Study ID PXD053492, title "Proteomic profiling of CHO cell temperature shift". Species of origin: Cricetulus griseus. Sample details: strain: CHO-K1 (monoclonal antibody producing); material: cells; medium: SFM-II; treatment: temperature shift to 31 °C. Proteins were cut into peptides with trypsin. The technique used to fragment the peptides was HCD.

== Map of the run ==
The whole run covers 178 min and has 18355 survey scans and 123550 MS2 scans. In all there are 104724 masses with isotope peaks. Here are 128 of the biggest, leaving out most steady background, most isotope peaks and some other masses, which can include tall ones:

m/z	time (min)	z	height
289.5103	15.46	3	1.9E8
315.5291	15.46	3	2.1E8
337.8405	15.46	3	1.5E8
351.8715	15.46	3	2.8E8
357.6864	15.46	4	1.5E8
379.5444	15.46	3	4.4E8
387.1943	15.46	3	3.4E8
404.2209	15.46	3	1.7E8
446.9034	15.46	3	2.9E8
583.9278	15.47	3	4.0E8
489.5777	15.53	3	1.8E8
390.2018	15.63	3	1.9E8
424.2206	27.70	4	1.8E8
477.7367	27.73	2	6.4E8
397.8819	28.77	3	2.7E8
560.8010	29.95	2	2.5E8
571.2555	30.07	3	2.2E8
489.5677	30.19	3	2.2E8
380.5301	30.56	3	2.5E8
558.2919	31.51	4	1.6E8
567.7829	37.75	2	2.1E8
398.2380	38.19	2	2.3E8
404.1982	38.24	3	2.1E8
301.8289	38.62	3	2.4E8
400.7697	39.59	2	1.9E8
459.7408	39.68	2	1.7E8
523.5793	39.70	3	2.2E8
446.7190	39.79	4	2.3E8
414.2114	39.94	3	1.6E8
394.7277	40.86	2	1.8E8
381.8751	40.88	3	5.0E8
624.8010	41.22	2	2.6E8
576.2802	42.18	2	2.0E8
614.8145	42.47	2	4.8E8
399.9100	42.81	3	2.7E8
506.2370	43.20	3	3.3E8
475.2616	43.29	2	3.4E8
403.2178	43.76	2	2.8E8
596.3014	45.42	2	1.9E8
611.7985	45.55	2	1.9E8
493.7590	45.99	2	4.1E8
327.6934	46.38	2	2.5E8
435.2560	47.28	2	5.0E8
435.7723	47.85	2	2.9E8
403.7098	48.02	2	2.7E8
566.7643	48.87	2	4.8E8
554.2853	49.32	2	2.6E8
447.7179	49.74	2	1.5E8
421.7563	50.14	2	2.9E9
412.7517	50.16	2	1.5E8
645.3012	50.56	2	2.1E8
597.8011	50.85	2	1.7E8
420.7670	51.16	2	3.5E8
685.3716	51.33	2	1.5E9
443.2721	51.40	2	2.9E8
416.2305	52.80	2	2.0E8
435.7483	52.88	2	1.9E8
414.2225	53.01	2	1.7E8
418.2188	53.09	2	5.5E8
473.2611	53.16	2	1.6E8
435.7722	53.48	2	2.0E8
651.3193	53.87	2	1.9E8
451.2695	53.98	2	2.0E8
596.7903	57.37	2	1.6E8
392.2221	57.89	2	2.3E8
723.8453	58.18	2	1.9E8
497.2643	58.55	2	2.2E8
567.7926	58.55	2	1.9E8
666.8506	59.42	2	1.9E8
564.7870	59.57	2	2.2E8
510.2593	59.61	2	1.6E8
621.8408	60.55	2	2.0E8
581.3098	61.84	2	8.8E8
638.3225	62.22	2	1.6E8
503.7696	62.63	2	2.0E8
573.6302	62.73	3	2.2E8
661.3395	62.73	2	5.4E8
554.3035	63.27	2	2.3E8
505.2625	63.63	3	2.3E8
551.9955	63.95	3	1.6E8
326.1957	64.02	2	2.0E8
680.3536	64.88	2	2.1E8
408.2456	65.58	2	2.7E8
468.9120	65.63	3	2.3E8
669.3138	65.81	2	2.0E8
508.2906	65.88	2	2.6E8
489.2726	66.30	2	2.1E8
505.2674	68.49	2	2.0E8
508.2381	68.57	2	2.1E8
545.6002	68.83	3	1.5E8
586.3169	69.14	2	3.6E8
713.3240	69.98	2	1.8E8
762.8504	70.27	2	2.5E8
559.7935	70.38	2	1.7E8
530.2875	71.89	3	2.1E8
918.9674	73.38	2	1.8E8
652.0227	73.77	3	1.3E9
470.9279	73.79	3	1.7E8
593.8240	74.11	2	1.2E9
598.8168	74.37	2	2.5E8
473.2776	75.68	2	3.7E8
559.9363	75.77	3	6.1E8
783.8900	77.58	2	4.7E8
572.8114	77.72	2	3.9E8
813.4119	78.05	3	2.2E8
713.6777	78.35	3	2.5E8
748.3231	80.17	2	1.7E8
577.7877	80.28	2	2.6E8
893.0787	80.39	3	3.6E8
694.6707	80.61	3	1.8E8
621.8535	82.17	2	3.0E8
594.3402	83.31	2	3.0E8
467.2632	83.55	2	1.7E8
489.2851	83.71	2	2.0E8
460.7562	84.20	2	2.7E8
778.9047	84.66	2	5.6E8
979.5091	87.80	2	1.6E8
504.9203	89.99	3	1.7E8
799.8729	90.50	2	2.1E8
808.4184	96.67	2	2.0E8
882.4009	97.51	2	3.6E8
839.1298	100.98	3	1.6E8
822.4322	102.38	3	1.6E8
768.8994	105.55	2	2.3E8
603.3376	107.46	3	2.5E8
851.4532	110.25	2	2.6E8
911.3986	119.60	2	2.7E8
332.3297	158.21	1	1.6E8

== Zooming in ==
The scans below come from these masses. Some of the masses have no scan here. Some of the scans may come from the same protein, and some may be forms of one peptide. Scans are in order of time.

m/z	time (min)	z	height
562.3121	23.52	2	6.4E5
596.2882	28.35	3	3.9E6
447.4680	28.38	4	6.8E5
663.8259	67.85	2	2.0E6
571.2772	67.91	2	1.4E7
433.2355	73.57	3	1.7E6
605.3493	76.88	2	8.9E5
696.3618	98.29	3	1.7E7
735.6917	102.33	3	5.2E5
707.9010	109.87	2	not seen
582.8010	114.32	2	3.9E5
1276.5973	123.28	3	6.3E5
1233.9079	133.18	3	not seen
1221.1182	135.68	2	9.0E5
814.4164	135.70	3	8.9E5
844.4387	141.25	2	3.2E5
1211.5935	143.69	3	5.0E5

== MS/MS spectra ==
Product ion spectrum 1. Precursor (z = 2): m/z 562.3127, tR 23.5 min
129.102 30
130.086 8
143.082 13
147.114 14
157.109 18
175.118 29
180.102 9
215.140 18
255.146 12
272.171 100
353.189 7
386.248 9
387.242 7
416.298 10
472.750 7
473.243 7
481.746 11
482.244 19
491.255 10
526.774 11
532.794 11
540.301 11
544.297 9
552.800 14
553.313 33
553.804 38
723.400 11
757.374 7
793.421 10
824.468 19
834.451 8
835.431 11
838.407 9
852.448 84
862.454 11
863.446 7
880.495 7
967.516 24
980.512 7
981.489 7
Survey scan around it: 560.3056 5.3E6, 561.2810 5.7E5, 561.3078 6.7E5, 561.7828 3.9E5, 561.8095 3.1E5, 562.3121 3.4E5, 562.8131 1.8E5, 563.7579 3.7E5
Assigned peaks:
m/z 157.11: y1-H2O+
m/z 175.12: y1+
m/z 255.15: y2-NH3+
m/z 272.17: y2+
m/z 553.31: precursor-H2O++
m/z 553.80: precursor-NH3++
m/z 723.40: b7+
m/z 757.37: y7+
m/z 834.45: b8-H2O+
m/z 835.43: b8-NH3+
m/z 852.45: b8+
m/z 967.52: y9+
Matches:
1. RPLTPASEPR (strong)
Protein: Steryl-sulfatase (LOC113838854, A0A9J7K1Z7)

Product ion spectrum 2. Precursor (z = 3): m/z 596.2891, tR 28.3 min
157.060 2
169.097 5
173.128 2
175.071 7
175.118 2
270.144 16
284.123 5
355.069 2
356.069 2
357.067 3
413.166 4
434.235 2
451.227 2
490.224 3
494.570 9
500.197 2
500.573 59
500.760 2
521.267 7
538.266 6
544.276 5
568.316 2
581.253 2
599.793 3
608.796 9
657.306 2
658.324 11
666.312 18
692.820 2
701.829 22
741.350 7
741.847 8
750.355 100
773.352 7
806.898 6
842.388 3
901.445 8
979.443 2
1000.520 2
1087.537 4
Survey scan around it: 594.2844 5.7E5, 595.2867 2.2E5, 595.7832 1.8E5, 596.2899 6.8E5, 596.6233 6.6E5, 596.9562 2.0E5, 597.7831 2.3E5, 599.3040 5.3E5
Assigned peaks:
m/z 157.06: b2-H2O+
m/z 169.10: internal PA
m/z 175.07: b2+
m/z 175.12: y1+
m/z 270.14: b3-H2O+
m/z 284.12: internal PAD
m/z 413.17: internal PADE
m/z 434.24: y4+
m/z 451.23: y8++
m/z 500.20: internal PADES
m/z 500.57: y14+++
m/z 500.76: y9++
m/z 521.27: y5+
m/z 538.27: y15+++
m/z 544.28: y10++
m/z 599.79: y11-H2O++
m/z 608.80: y11++
m/z 657.31: y12-H2O++
m/z 658.32: y6+
m/z 666.31: y12++
m/z 692.82: y13-H2O++
m/z 701.83: y13++
m/z 741.35: y14-H2O++
m/z 741.85: y14-NH3++
m/z 750.36: y14++
m/z 773.35: y7+
m/z 806.90: y15++
m/z 901.45: y8+
m/z 1000.52: y9+
m/z 1087.54: y10+
Matches:
1. SSLPADESVKDHSTTGR (very strong)
Protein: Protein sel-1 homolog 1 (Sel1l, G3HA80)

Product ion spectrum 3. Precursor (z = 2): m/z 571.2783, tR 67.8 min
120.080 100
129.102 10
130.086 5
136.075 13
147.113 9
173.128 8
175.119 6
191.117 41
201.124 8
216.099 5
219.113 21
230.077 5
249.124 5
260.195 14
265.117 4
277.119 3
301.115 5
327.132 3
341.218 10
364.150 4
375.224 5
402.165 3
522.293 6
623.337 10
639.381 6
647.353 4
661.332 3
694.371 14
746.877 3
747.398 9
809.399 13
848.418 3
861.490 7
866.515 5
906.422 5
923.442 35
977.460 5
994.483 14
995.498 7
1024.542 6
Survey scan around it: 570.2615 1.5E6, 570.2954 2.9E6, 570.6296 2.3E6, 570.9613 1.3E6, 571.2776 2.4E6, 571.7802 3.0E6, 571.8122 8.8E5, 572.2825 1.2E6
Assigned peaks:
m/z 120.08: imm. F
m/z 129.10: y1-H2O+
m/z 130.09: y1-NH3+
m/z 147.11: y1+
m/z 191.12: a2+
m/z 219.11: b2+
m/z 230.08: internal ND
m/z 249.12: internal TF
m/z 260.20: y2+
m/z 301.12: internal AND
m/z 364.15: internal TFD
m/z 375.22: y3+
m/z 522.29: y4+
m/z 623.34: y5+
m/z 694.37: y6+
m/z 809.40: y7+
m/z 906.42: y8-NH3+
m/z 923.44: y8+
m/z 977.46: y9-NH3+
m/z 994.48: y9+
Matches:
1. FANDATFDIK (very strong)
Protein: Pyruvate dehydrogenase E1 component subunit alpha (Pdha1, G3H5K6)

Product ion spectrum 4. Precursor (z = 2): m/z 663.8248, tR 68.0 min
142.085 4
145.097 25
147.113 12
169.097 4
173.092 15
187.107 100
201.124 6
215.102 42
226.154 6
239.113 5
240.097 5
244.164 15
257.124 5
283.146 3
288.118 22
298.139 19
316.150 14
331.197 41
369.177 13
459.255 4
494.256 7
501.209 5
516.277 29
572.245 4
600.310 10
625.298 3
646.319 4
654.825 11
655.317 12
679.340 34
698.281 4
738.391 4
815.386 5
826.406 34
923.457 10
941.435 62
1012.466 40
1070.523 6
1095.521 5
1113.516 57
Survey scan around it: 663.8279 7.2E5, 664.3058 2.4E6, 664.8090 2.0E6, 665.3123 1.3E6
Assigned peaks:
m/z 147.11: y1+
m/z 239.11: b2-H2O+
m/z 240.10: b2-NH3+
m/z 257.12: b2+
m/z 331.20: y3+
m/z 494.26: y4+
m/z 501.21: b5-NH3+
m/z 572.25: b6-NH3+
m/z 625.30: y5+
m/z 654.83: precursor-H2O++
m/z 655.32: precursor-NH3++
m/z 738.39: y6+
m/z 815.39: b8-H2O+
m/z 923.46: y9+
m/z 1070.52: y10+
Matches:
1. QQFGGAIMYPSK (very strong)
Protein: NADH dehydrogenase [ubiquinone] iron-sulfur protein 2, mitochondrial (Ndufs2, G3HTY6)

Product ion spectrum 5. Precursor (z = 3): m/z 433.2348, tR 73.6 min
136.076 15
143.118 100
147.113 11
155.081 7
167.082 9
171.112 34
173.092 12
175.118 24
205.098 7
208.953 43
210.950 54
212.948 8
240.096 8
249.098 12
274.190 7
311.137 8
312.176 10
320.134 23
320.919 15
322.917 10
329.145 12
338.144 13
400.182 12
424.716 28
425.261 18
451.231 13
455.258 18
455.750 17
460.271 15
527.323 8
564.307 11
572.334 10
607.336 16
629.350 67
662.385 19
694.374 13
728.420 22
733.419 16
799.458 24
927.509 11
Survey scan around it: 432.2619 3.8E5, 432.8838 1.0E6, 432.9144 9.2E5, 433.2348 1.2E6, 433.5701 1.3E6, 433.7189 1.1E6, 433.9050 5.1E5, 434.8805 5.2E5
Assigned peaks:
m/z 143.12: a2+
m/z 171.11: b2+
m/z 175.12: y1+
m/z 205.10: internal GF
m/z 311.14: internal AEQ-H2O
m/z 312.18: y2+
m/z 329.15: internal AEQ
m/z 400.18: internal AEQA
m/z 425.26: y3+
m/z 455.75: y8-NH3++
m/z 564.31: y10++
m/z 572.33: y4+
m/z 629.35: y5+
m/z 728.42: y6+
m/z 799.46: y7+
m/z 927.51: y8+
Matches:
1. GLAEQAVGFIHR (very strong)
Protein: Steryl-sulfatase (LOC113838854, A0A9J7K1Z7)

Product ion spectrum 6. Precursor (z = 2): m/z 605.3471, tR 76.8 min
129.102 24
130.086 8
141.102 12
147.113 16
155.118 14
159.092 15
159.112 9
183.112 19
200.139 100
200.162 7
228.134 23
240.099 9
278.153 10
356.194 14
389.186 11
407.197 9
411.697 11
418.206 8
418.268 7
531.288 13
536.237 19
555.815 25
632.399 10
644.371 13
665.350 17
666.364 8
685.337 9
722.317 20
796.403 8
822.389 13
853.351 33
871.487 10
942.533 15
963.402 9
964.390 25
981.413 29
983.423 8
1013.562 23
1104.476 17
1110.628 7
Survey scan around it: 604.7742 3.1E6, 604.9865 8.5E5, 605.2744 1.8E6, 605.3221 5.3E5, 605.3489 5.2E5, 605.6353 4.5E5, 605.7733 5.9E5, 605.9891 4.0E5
Assigned peaks:
m/z 418.21: y4+
m/z 531.29: y5+
m/z 555.82: y11++
m/z 644.37: y6+
m/z 871.49: y8+
m/z 942.53: y9+
m/z 1013.56: y10+
m/z 1110.63: y11+
Matches:
1. VPAANLILGEGR (very strong)
Protein: Acyl-CoA dehydrogenase family member 11 (Acad11, G3GZH2)
Likely also present: NLQMWEEMK, 2+, precursor 604.77. Ions: y1+ 147.11, b2+ 228.13, y2+ 278.15, b3+ 356.19, y3+ 407.20, y4+ 536.24, y5+ 722.32, y6+ 853.35, y7+ 981.41

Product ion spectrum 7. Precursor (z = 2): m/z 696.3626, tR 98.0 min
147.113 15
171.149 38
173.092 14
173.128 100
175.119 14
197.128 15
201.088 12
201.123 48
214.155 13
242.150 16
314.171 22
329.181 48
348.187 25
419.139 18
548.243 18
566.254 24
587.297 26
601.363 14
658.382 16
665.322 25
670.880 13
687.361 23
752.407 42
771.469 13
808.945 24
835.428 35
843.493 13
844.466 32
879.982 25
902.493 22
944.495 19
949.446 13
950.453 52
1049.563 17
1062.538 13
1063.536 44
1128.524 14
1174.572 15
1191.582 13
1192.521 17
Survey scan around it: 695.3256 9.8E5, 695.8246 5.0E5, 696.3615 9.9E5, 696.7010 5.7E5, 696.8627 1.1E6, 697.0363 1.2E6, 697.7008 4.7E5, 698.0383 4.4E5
Assigned peaks:
m/z 147.11: y1+
m/z 173.13: a2+
m/z 201.12: b2+
m/z 214.16: internal IQ-CO
m/z 242.15: internal IQ
m/z 329.18: b3+
m/z 348.19: y4+
m/z 548.24: y5-H2O+
m/z 566.25: y5+
m/z 587.30: y11-H2O++
m/z 665.32: y6+
m/z 835.43: y8+
m/z 950.45: y9+
m/z 1063.54: y10+
m/z 1174.57: y11-NH3+
Matches:
1. SIQLDGLVW[+31.9898]GGSK (strong)
Protein: Elongation factor 1-delta (H671_2g6374, A0A061IHT6)

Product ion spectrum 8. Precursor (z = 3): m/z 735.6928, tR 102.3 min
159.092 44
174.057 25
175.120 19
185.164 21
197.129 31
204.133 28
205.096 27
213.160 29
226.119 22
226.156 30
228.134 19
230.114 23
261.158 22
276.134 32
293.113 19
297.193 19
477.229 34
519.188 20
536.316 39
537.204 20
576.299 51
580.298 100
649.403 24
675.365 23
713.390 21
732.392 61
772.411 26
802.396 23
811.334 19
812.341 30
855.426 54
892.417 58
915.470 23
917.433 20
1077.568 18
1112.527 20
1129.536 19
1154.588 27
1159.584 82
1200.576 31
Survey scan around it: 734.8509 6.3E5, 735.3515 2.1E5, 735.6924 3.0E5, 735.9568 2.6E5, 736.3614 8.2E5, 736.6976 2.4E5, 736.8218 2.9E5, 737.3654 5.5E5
Assigned peaks:
m/z 174.06: b1+
m/z 204.13: y2+
m/z 230.11: y5-H2O++
m/z 297.19: internal KPA
m/z 477.23: y5+
m/z 519.19: b4-H2O+
m/z 536.32: internal PKPAAA
m/z 537.20: b4+
m/z 576.30: y6+
m/z 675.37: y7+
m/z 713.39: y15-H2O++
m/z 732.39: y8+
m/z 892.42: y9+
m/z 1112.53: b10-NH3+
m/z 1129.54: b10+
m/z 1200.58: b11+
Matches:
1. [+42.0106]-MDFTQPKPAAALC[+57.0215]GVVSADGK (very strong)
Protein: PDS5 cohesin associated factor A (Pds5a, A0A8C2LFI0)

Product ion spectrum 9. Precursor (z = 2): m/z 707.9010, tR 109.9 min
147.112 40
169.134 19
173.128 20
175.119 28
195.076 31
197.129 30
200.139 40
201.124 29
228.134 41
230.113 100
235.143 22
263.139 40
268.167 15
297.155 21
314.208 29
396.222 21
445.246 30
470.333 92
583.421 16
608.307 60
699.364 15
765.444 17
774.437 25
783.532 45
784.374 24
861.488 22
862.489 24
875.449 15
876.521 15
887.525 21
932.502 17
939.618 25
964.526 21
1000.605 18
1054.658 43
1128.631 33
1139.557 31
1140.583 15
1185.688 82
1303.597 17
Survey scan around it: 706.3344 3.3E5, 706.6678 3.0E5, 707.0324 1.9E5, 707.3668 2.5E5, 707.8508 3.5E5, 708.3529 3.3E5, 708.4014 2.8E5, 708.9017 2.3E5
Assigned peaks:
m/z 147.11: y1+
m/z 230.11: b2+
m/z 314.21: internal SLL
m/z 470.33: y4+
m/z 583.42: y5+
m/z 783.53: y7+
m/z 939.62: y9+
m/z 1185.69: y11+
Matches:
1. TQMDGVSLLPILK (very strong)
Protein: N-acetylglucosamine-6-sulfatase (Gns, A0A8C2QDM5)

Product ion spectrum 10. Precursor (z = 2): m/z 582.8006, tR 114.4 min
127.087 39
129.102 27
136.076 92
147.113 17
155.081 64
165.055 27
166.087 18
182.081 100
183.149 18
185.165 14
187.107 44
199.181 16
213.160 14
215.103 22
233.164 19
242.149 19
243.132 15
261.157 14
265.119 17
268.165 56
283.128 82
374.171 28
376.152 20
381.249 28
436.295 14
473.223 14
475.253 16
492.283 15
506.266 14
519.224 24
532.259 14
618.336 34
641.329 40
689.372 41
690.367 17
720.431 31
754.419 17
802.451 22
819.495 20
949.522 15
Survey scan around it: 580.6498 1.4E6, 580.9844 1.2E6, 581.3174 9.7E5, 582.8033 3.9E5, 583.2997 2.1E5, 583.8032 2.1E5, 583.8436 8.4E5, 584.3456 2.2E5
Assigned peaks:
m/z 127.09: a2+
m/z 136.08: imm. Y
m/z 155.08: b2+
m/z 182.08: y1+
m/z 242.15: internal LQ
m/z 243.13: internal EL
m/z 265.12: y2-H2O+
m/z 268.17: b3+
m/z 283.13: y2+
m/z 374.17: internal LME
m/z 381.25: b4+
m/z 641.33: b6+
m/z 754.42: b7+
Matches:
1. GPILMELQTY (very strong)
Protein: Pyruvate dehydrogenase E1 component subunit alpha (Pdha1, G3H5K6)

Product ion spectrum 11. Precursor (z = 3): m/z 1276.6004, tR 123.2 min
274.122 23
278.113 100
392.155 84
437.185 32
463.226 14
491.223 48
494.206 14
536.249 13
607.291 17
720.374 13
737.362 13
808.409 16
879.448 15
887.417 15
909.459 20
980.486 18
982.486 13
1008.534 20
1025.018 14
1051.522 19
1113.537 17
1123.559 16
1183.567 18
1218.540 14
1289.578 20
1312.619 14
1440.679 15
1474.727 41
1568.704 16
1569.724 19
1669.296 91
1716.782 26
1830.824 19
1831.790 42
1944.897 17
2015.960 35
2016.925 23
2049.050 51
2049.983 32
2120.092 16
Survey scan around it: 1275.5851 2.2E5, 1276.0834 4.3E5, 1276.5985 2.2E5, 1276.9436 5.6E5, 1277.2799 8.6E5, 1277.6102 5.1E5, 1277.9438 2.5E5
Assigned peaks:
m/z 278.11: b2+
m/z 392.16: b3+
m/z 463.23: a4+
m/z 491.22: b4+
m/z 909.46: y8+
m/z 1008.53: y9+
m/z 1025.02: y19++
m/z 1051.52: y20-H2O++
m/z 1123.56: y10+
m/z 1474.73: y28++
m/z 1669.30: y31++
m/z 2049.05: y19+
m/z 2120.09: y20+
Matches:
1. NYNVPYEPDSVVMAEAPTGVETDLIDVGFTDDVKK (strong)
Protein: IST1 homolog (Ist1, A0A9J7K738)
Likely also present: LC[+57.0215]YVALDFEQEMATAASSSSLEK, 2+, precursor 1275.59. Ions: b2+ 274.12, b3+ 437.19, b4+ 536.25, b5+ 607.29, b6+ 720.37, y7+ 737.36, y10+ 980.49, y15+ 1568.70

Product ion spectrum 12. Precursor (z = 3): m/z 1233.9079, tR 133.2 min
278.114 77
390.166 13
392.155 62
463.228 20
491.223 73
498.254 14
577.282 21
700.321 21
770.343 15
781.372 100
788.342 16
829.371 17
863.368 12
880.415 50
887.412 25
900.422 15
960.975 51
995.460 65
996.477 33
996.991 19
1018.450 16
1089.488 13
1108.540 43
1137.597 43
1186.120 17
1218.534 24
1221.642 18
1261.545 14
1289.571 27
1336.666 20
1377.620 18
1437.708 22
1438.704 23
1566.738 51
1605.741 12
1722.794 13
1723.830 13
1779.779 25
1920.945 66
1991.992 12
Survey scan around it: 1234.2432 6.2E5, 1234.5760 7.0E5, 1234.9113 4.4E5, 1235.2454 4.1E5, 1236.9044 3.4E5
Relative to scan 11, the neutral mass is about 128.08 Da lighter. The peaks in common include scan 11's b2+, b3+ and b4+. Moved by the same mass, divided by the ion's charge: scan 11's y8+ to 781.37 (y7+ here), y10+ to 995.46 (y9+ here), y19+ to 1920.95 (y18+ here), y19++ to 960.98 (y18++ here), y20+ to 1991.99 (y19+ here).
Assigned peaks:
m/z 278.11: b2+
m/z 390.17: internal PYE
m/z 392.16: b3+
m/z 463.23: a4+
m/z 491.22: b4+
m/z 498.25: internal PDSVV
m/z 577.28: y5+
m/z 781.37: y7+
m/z 863.37: b7-NH3+
m/z 960.98: y18++
m/z 995.46: y9+
m/z 996.48: y19++
m/z 1108.54: y10+
m/z 1221.64: y11+
m/z 1261.55: b11-NH3+
m/z 1336.67: y12+
m/z 1377.62: b12+
m/z 1437.71: y13+
m/z 1438.70: y13+ isotope
m/z 1566.74: y14+
m/z 1779.78: b16+
m/z 1920.95: y18+
m/z 1991.99: y19+
Matches:
1. NYNVPYEPDSVVMAEAPTGVETDLIDVGFTDDVK (strong)
Protein: IST1 homolog (Ist1, A0A9J7K738)

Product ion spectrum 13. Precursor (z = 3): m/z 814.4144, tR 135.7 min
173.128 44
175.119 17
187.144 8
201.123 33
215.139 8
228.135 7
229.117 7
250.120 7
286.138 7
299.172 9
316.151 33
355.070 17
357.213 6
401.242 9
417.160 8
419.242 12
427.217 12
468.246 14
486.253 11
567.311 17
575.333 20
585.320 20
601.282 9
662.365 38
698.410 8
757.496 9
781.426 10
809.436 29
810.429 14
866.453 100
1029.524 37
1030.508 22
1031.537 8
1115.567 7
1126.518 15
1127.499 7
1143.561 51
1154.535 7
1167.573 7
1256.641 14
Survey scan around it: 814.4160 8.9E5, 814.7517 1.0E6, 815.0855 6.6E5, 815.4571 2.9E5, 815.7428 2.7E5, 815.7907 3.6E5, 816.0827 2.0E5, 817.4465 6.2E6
Assigned peaks:
m/z 173.13: a2+
m/z 175.12: y1+
m/z 187.14: internal IT-CO
m/z 201.12: b2+
m/z 215.14: internal IT
m/z 228.14: internal LN
m/z 229.12: internal DI
m/z 286.14: internal DIG
m/z 299.17: internal ALN
m/z 316.15: b3+
m/z 417.16: internal TAED
m/z 419.24: y3+
m/z 468.25: b5-H2O+
m/z 486.25: b5+
m/z 567.31: b6-H2O+
m/z 575.33: y5+
m/z 585.32: b6+
m/z 662.37: y6+
m/z 698.41: b7+
m/z 809.44: y7+
m/z 866.45: y8+
m/z 1029.52: y9+
m/z 1143.56: y10+
m/z 1256.64: y11+
Matches:
1. TVDIGVITAEDALNYGFSGVMLR (very strong)
Protein: NADH dehydrogenase [ubiquinone] iron-sulfur protein 2, mitochondrial (Ndufs2, G3HTY6)

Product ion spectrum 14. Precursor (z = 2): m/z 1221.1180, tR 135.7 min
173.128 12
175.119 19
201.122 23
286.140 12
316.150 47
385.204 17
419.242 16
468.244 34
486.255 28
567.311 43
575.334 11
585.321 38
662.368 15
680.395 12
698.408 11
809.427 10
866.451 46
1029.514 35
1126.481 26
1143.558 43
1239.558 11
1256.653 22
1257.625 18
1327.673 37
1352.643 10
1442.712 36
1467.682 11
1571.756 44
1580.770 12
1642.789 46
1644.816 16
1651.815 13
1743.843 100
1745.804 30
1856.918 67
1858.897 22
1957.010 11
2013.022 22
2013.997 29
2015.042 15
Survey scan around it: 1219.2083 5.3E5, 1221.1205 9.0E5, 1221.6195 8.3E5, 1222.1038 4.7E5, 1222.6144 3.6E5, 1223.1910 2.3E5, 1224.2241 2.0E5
The same neutral mass as scan 13, in a different charge state and at about the same time. Recurring here: that scan's y3+, y5+, y6+, y7+, y8+, y9+, y10+ and y11+.
Assigned peaks:
m/z 173.13: a2+
m/z 175.12: y1+
m/z 201.12: b2+
m/z 286.14: internal DIG
m/z 316.15: b3+
m/z 419.24: y3+
m/z 468.24: b5-H2O+
m/z 486.26: b5+
m/z 567.31: b6-H2O+
m/z 575.33: y5+
m/z 585.32: b6+
m/z 662.37: y6+
m/z 680.40: b7-H2O+
m/z 698.41: b7+
m/z 809.43: y7+
m/z 866.45: y8+
m/z 1029.51: y9+
m/z 1143.56: y10+
m/z 1256.65: y11+
m/z 1327.67: y12+
m/z 1442.71: y13+
m/z 1571.76: y14+
m/z 1642.79: y15+
m/z 1743.84: y16+
m/z 1856.92: y17+
m/z 2013.02: y19+
Matches:
1. TVDIGVITAEDALNYGFSGVMLR (very strong)
Protein: NADH dehydrogenase [ubiquinone] iron-sulfur protein 2, mitochondrial (Ndufs2, G3HTY6)
Likely also present: IDTYLNAALDLLGGEDGLC[+57.0215]QYK, 2+, precursor 1221.59. Ions: y10+ 1126.48, y12+ 1352.64, y13+ 1467.68, y14+ 1580.77

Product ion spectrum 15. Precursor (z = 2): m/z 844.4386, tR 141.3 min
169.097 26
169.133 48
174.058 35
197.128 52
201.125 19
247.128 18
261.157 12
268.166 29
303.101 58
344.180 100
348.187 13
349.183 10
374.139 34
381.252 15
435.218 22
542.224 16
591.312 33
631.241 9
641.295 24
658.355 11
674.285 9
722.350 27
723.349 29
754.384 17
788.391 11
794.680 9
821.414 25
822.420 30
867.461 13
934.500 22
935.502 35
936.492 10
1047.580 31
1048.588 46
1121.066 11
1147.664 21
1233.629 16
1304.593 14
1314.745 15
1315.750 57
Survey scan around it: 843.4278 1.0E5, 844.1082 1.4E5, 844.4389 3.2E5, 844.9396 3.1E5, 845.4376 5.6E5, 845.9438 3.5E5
Assigned peaks:
m/z 174.06: b1+
m/z 268.17: internal PAV
m/z 303.10: b2+
m/z 348.19: y4+
m/z 374.14: b3+
m/z 435.22: y5+
m/z 542.22: b5+
m/z 591.31: y7+
m/z 641.30: b6+
m/z 722.35: y8+
m/z 754.38: b7+
m/z 821.41: y9+
m/z 867.46: b8+
m/z 934.50: y10+
m/z 1047.58: y11+
m/z 1314.75: y14+
Matches:
1. [+42.0106]-MEAPAVLLVMGVSGSGK (very strong)
Protein: Gluconokinase (LOC103158792, A0A9J7GXJ3)

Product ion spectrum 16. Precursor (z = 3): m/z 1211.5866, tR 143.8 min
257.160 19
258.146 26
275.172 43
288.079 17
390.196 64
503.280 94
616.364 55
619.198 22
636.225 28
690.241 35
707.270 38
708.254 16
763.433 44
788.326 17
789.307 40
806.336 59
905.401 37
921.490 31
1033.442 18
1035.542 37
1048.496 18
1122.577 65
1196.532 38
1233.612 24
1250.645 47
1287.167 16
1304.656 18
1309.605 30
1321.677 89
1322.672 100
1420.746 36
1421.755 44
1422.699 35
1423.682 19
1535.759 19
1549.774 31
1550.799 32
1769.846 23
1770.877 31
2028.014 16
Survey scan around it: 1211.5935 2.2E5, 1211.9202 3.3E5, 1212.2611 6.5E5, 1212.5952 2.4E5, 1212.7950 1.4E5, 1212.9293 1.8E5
Assigned peaks:
m/z 257.16: y2-H2O+
m/z 258.15: y2-NH3+
m/z 275.17: y2+
m/z 288.08: b3+
m/z 390.20: y3+
m/z 503.28: y4+
m/z 616.36: y5+
m/z 619.20: b6-NH3+
m/z 636.23: b6+
m/z 690.24: b7-NH3+
m/z 707.27: b7+
m/z 763.43: y6+
m/z 788.33: b8-H2O+
m/z 789.31: b8-NH3+
m/z 806.34: b8+
m/z 905.40: b9+
m/z 921.49: y8+
m/z 1033.44: b10+
m/z 1035.54: y9+
m/z 1122.58: y10+
m/z 1196.53: b11+
m/z 1233.61: y11-NH3+
m/z 1250.65: y11+
m/z 1304.66: y12-NH3+
m/z 1309.61: b12+
m/z 1321.68: y12+
m/z 1322.67: y12+ isotope
m/z 1420.75: y13+
m/z 1421.76: y13+ isotope
m/z 1422.70: b13+
m/z 1535.76: b14+
m/z 1549.77: y14+
m/z 1769.85: y16+
Matches:
1. DGDYNAAVVQYLLLAEQGYEVAQSNSAFILDQK (very strong)
Protein: Protein sel-1 homolog 1 (Sel1l, G3HA80)

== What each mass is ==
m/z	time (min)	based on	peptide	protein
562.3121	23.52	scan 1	RPLTPASEPR	Steryl-sulfatase (A0A9J7K1Z7)
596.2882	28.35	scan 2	SSLPADESVKDHSTTGR	Sel1l
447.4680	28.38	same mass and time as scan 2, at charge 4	SSLPADESVKDHSTTGR	Sel1l
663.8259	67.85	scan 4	QQFGGAIMYPSK	Ndufs2
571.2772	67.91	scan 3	FANDATFDIK	Pdha1
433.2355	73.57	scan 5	GLAEQAVGFIHR	Steryl-sulfatase (A0A9J7K1Z7)
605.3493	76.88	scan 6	VPAANLILGEGR	Acad11
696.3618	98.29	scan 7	SIQLDGLVW[+31.9898]GGSK	Elongation factor 1-delta (A0A061IHT6)
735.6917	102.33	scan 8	[+42.0106]-MDFTQPKPAAALC[+57.0215]GVVSADGK	Pds5a
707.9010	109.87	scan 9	TQMDGVSLLPILK	Gns
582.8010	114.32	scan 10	GPILMELQTY	Pdha1
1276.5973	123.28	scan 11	NYNVPYEPDSVVMAEAPTGVETDLIDVGFTDDVKK	Ist1
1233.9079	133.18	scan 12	NYNVPYEPDSVVMAEAPTGVETDLIDVGFTDDVK	Ist1
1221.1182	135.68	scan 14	TVDIGVITAEDALNYGFSGVMLR	Ndufs2
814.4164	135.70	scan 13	TVDIGVITAEDALNYGFSGVMLR	Ndufs2
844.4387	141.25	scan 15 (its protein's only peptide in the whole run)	[+42.0106]-MEAPAVLLVMGVSGSGK	Gluconokinase (A0A9J7GXJ3) (rests on one peptide)
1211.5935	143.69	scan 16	DGDYNAAVVQYLLLAEQGYEVAQSNSAFILDQK	Sel1l

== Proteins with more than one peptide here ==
- Scans 1 and 5: 2 peptides of Steryl-sulfatase (LOC113838854, A0A9J7K1Z7). These scans cover residues 331-342 and 581-590 of its 647 residues.
- Scans 2 and 16: 2 peptides of Protein sel-1 homolog 1 (Sel1l, G3HA80). These scans cover residues 37-53 and 568-600 of its 794 residues.
- Scans 3 and 10: 2 peptides of Pyruvate dehydrogenase E1 component subunit alpha (Pdha1, G3H5K6). These scans cover residues 30-39 and 278-287 of its 390 residues.
- Scans 4, 13 and 14: 2 peptides of NADH dehydrogenase [ubiquinone] iron-sulfur protein 2, mitochondrial (Ndufs2, G3HTY6). These scans cover residues 45-56 and 272-294 of its 463 residues.
- Scans 11 and 12: 2 peptides of IST1 homolog (Ist1, A0A9J7K738). These scans cover residues 200-234 of its 394 residues.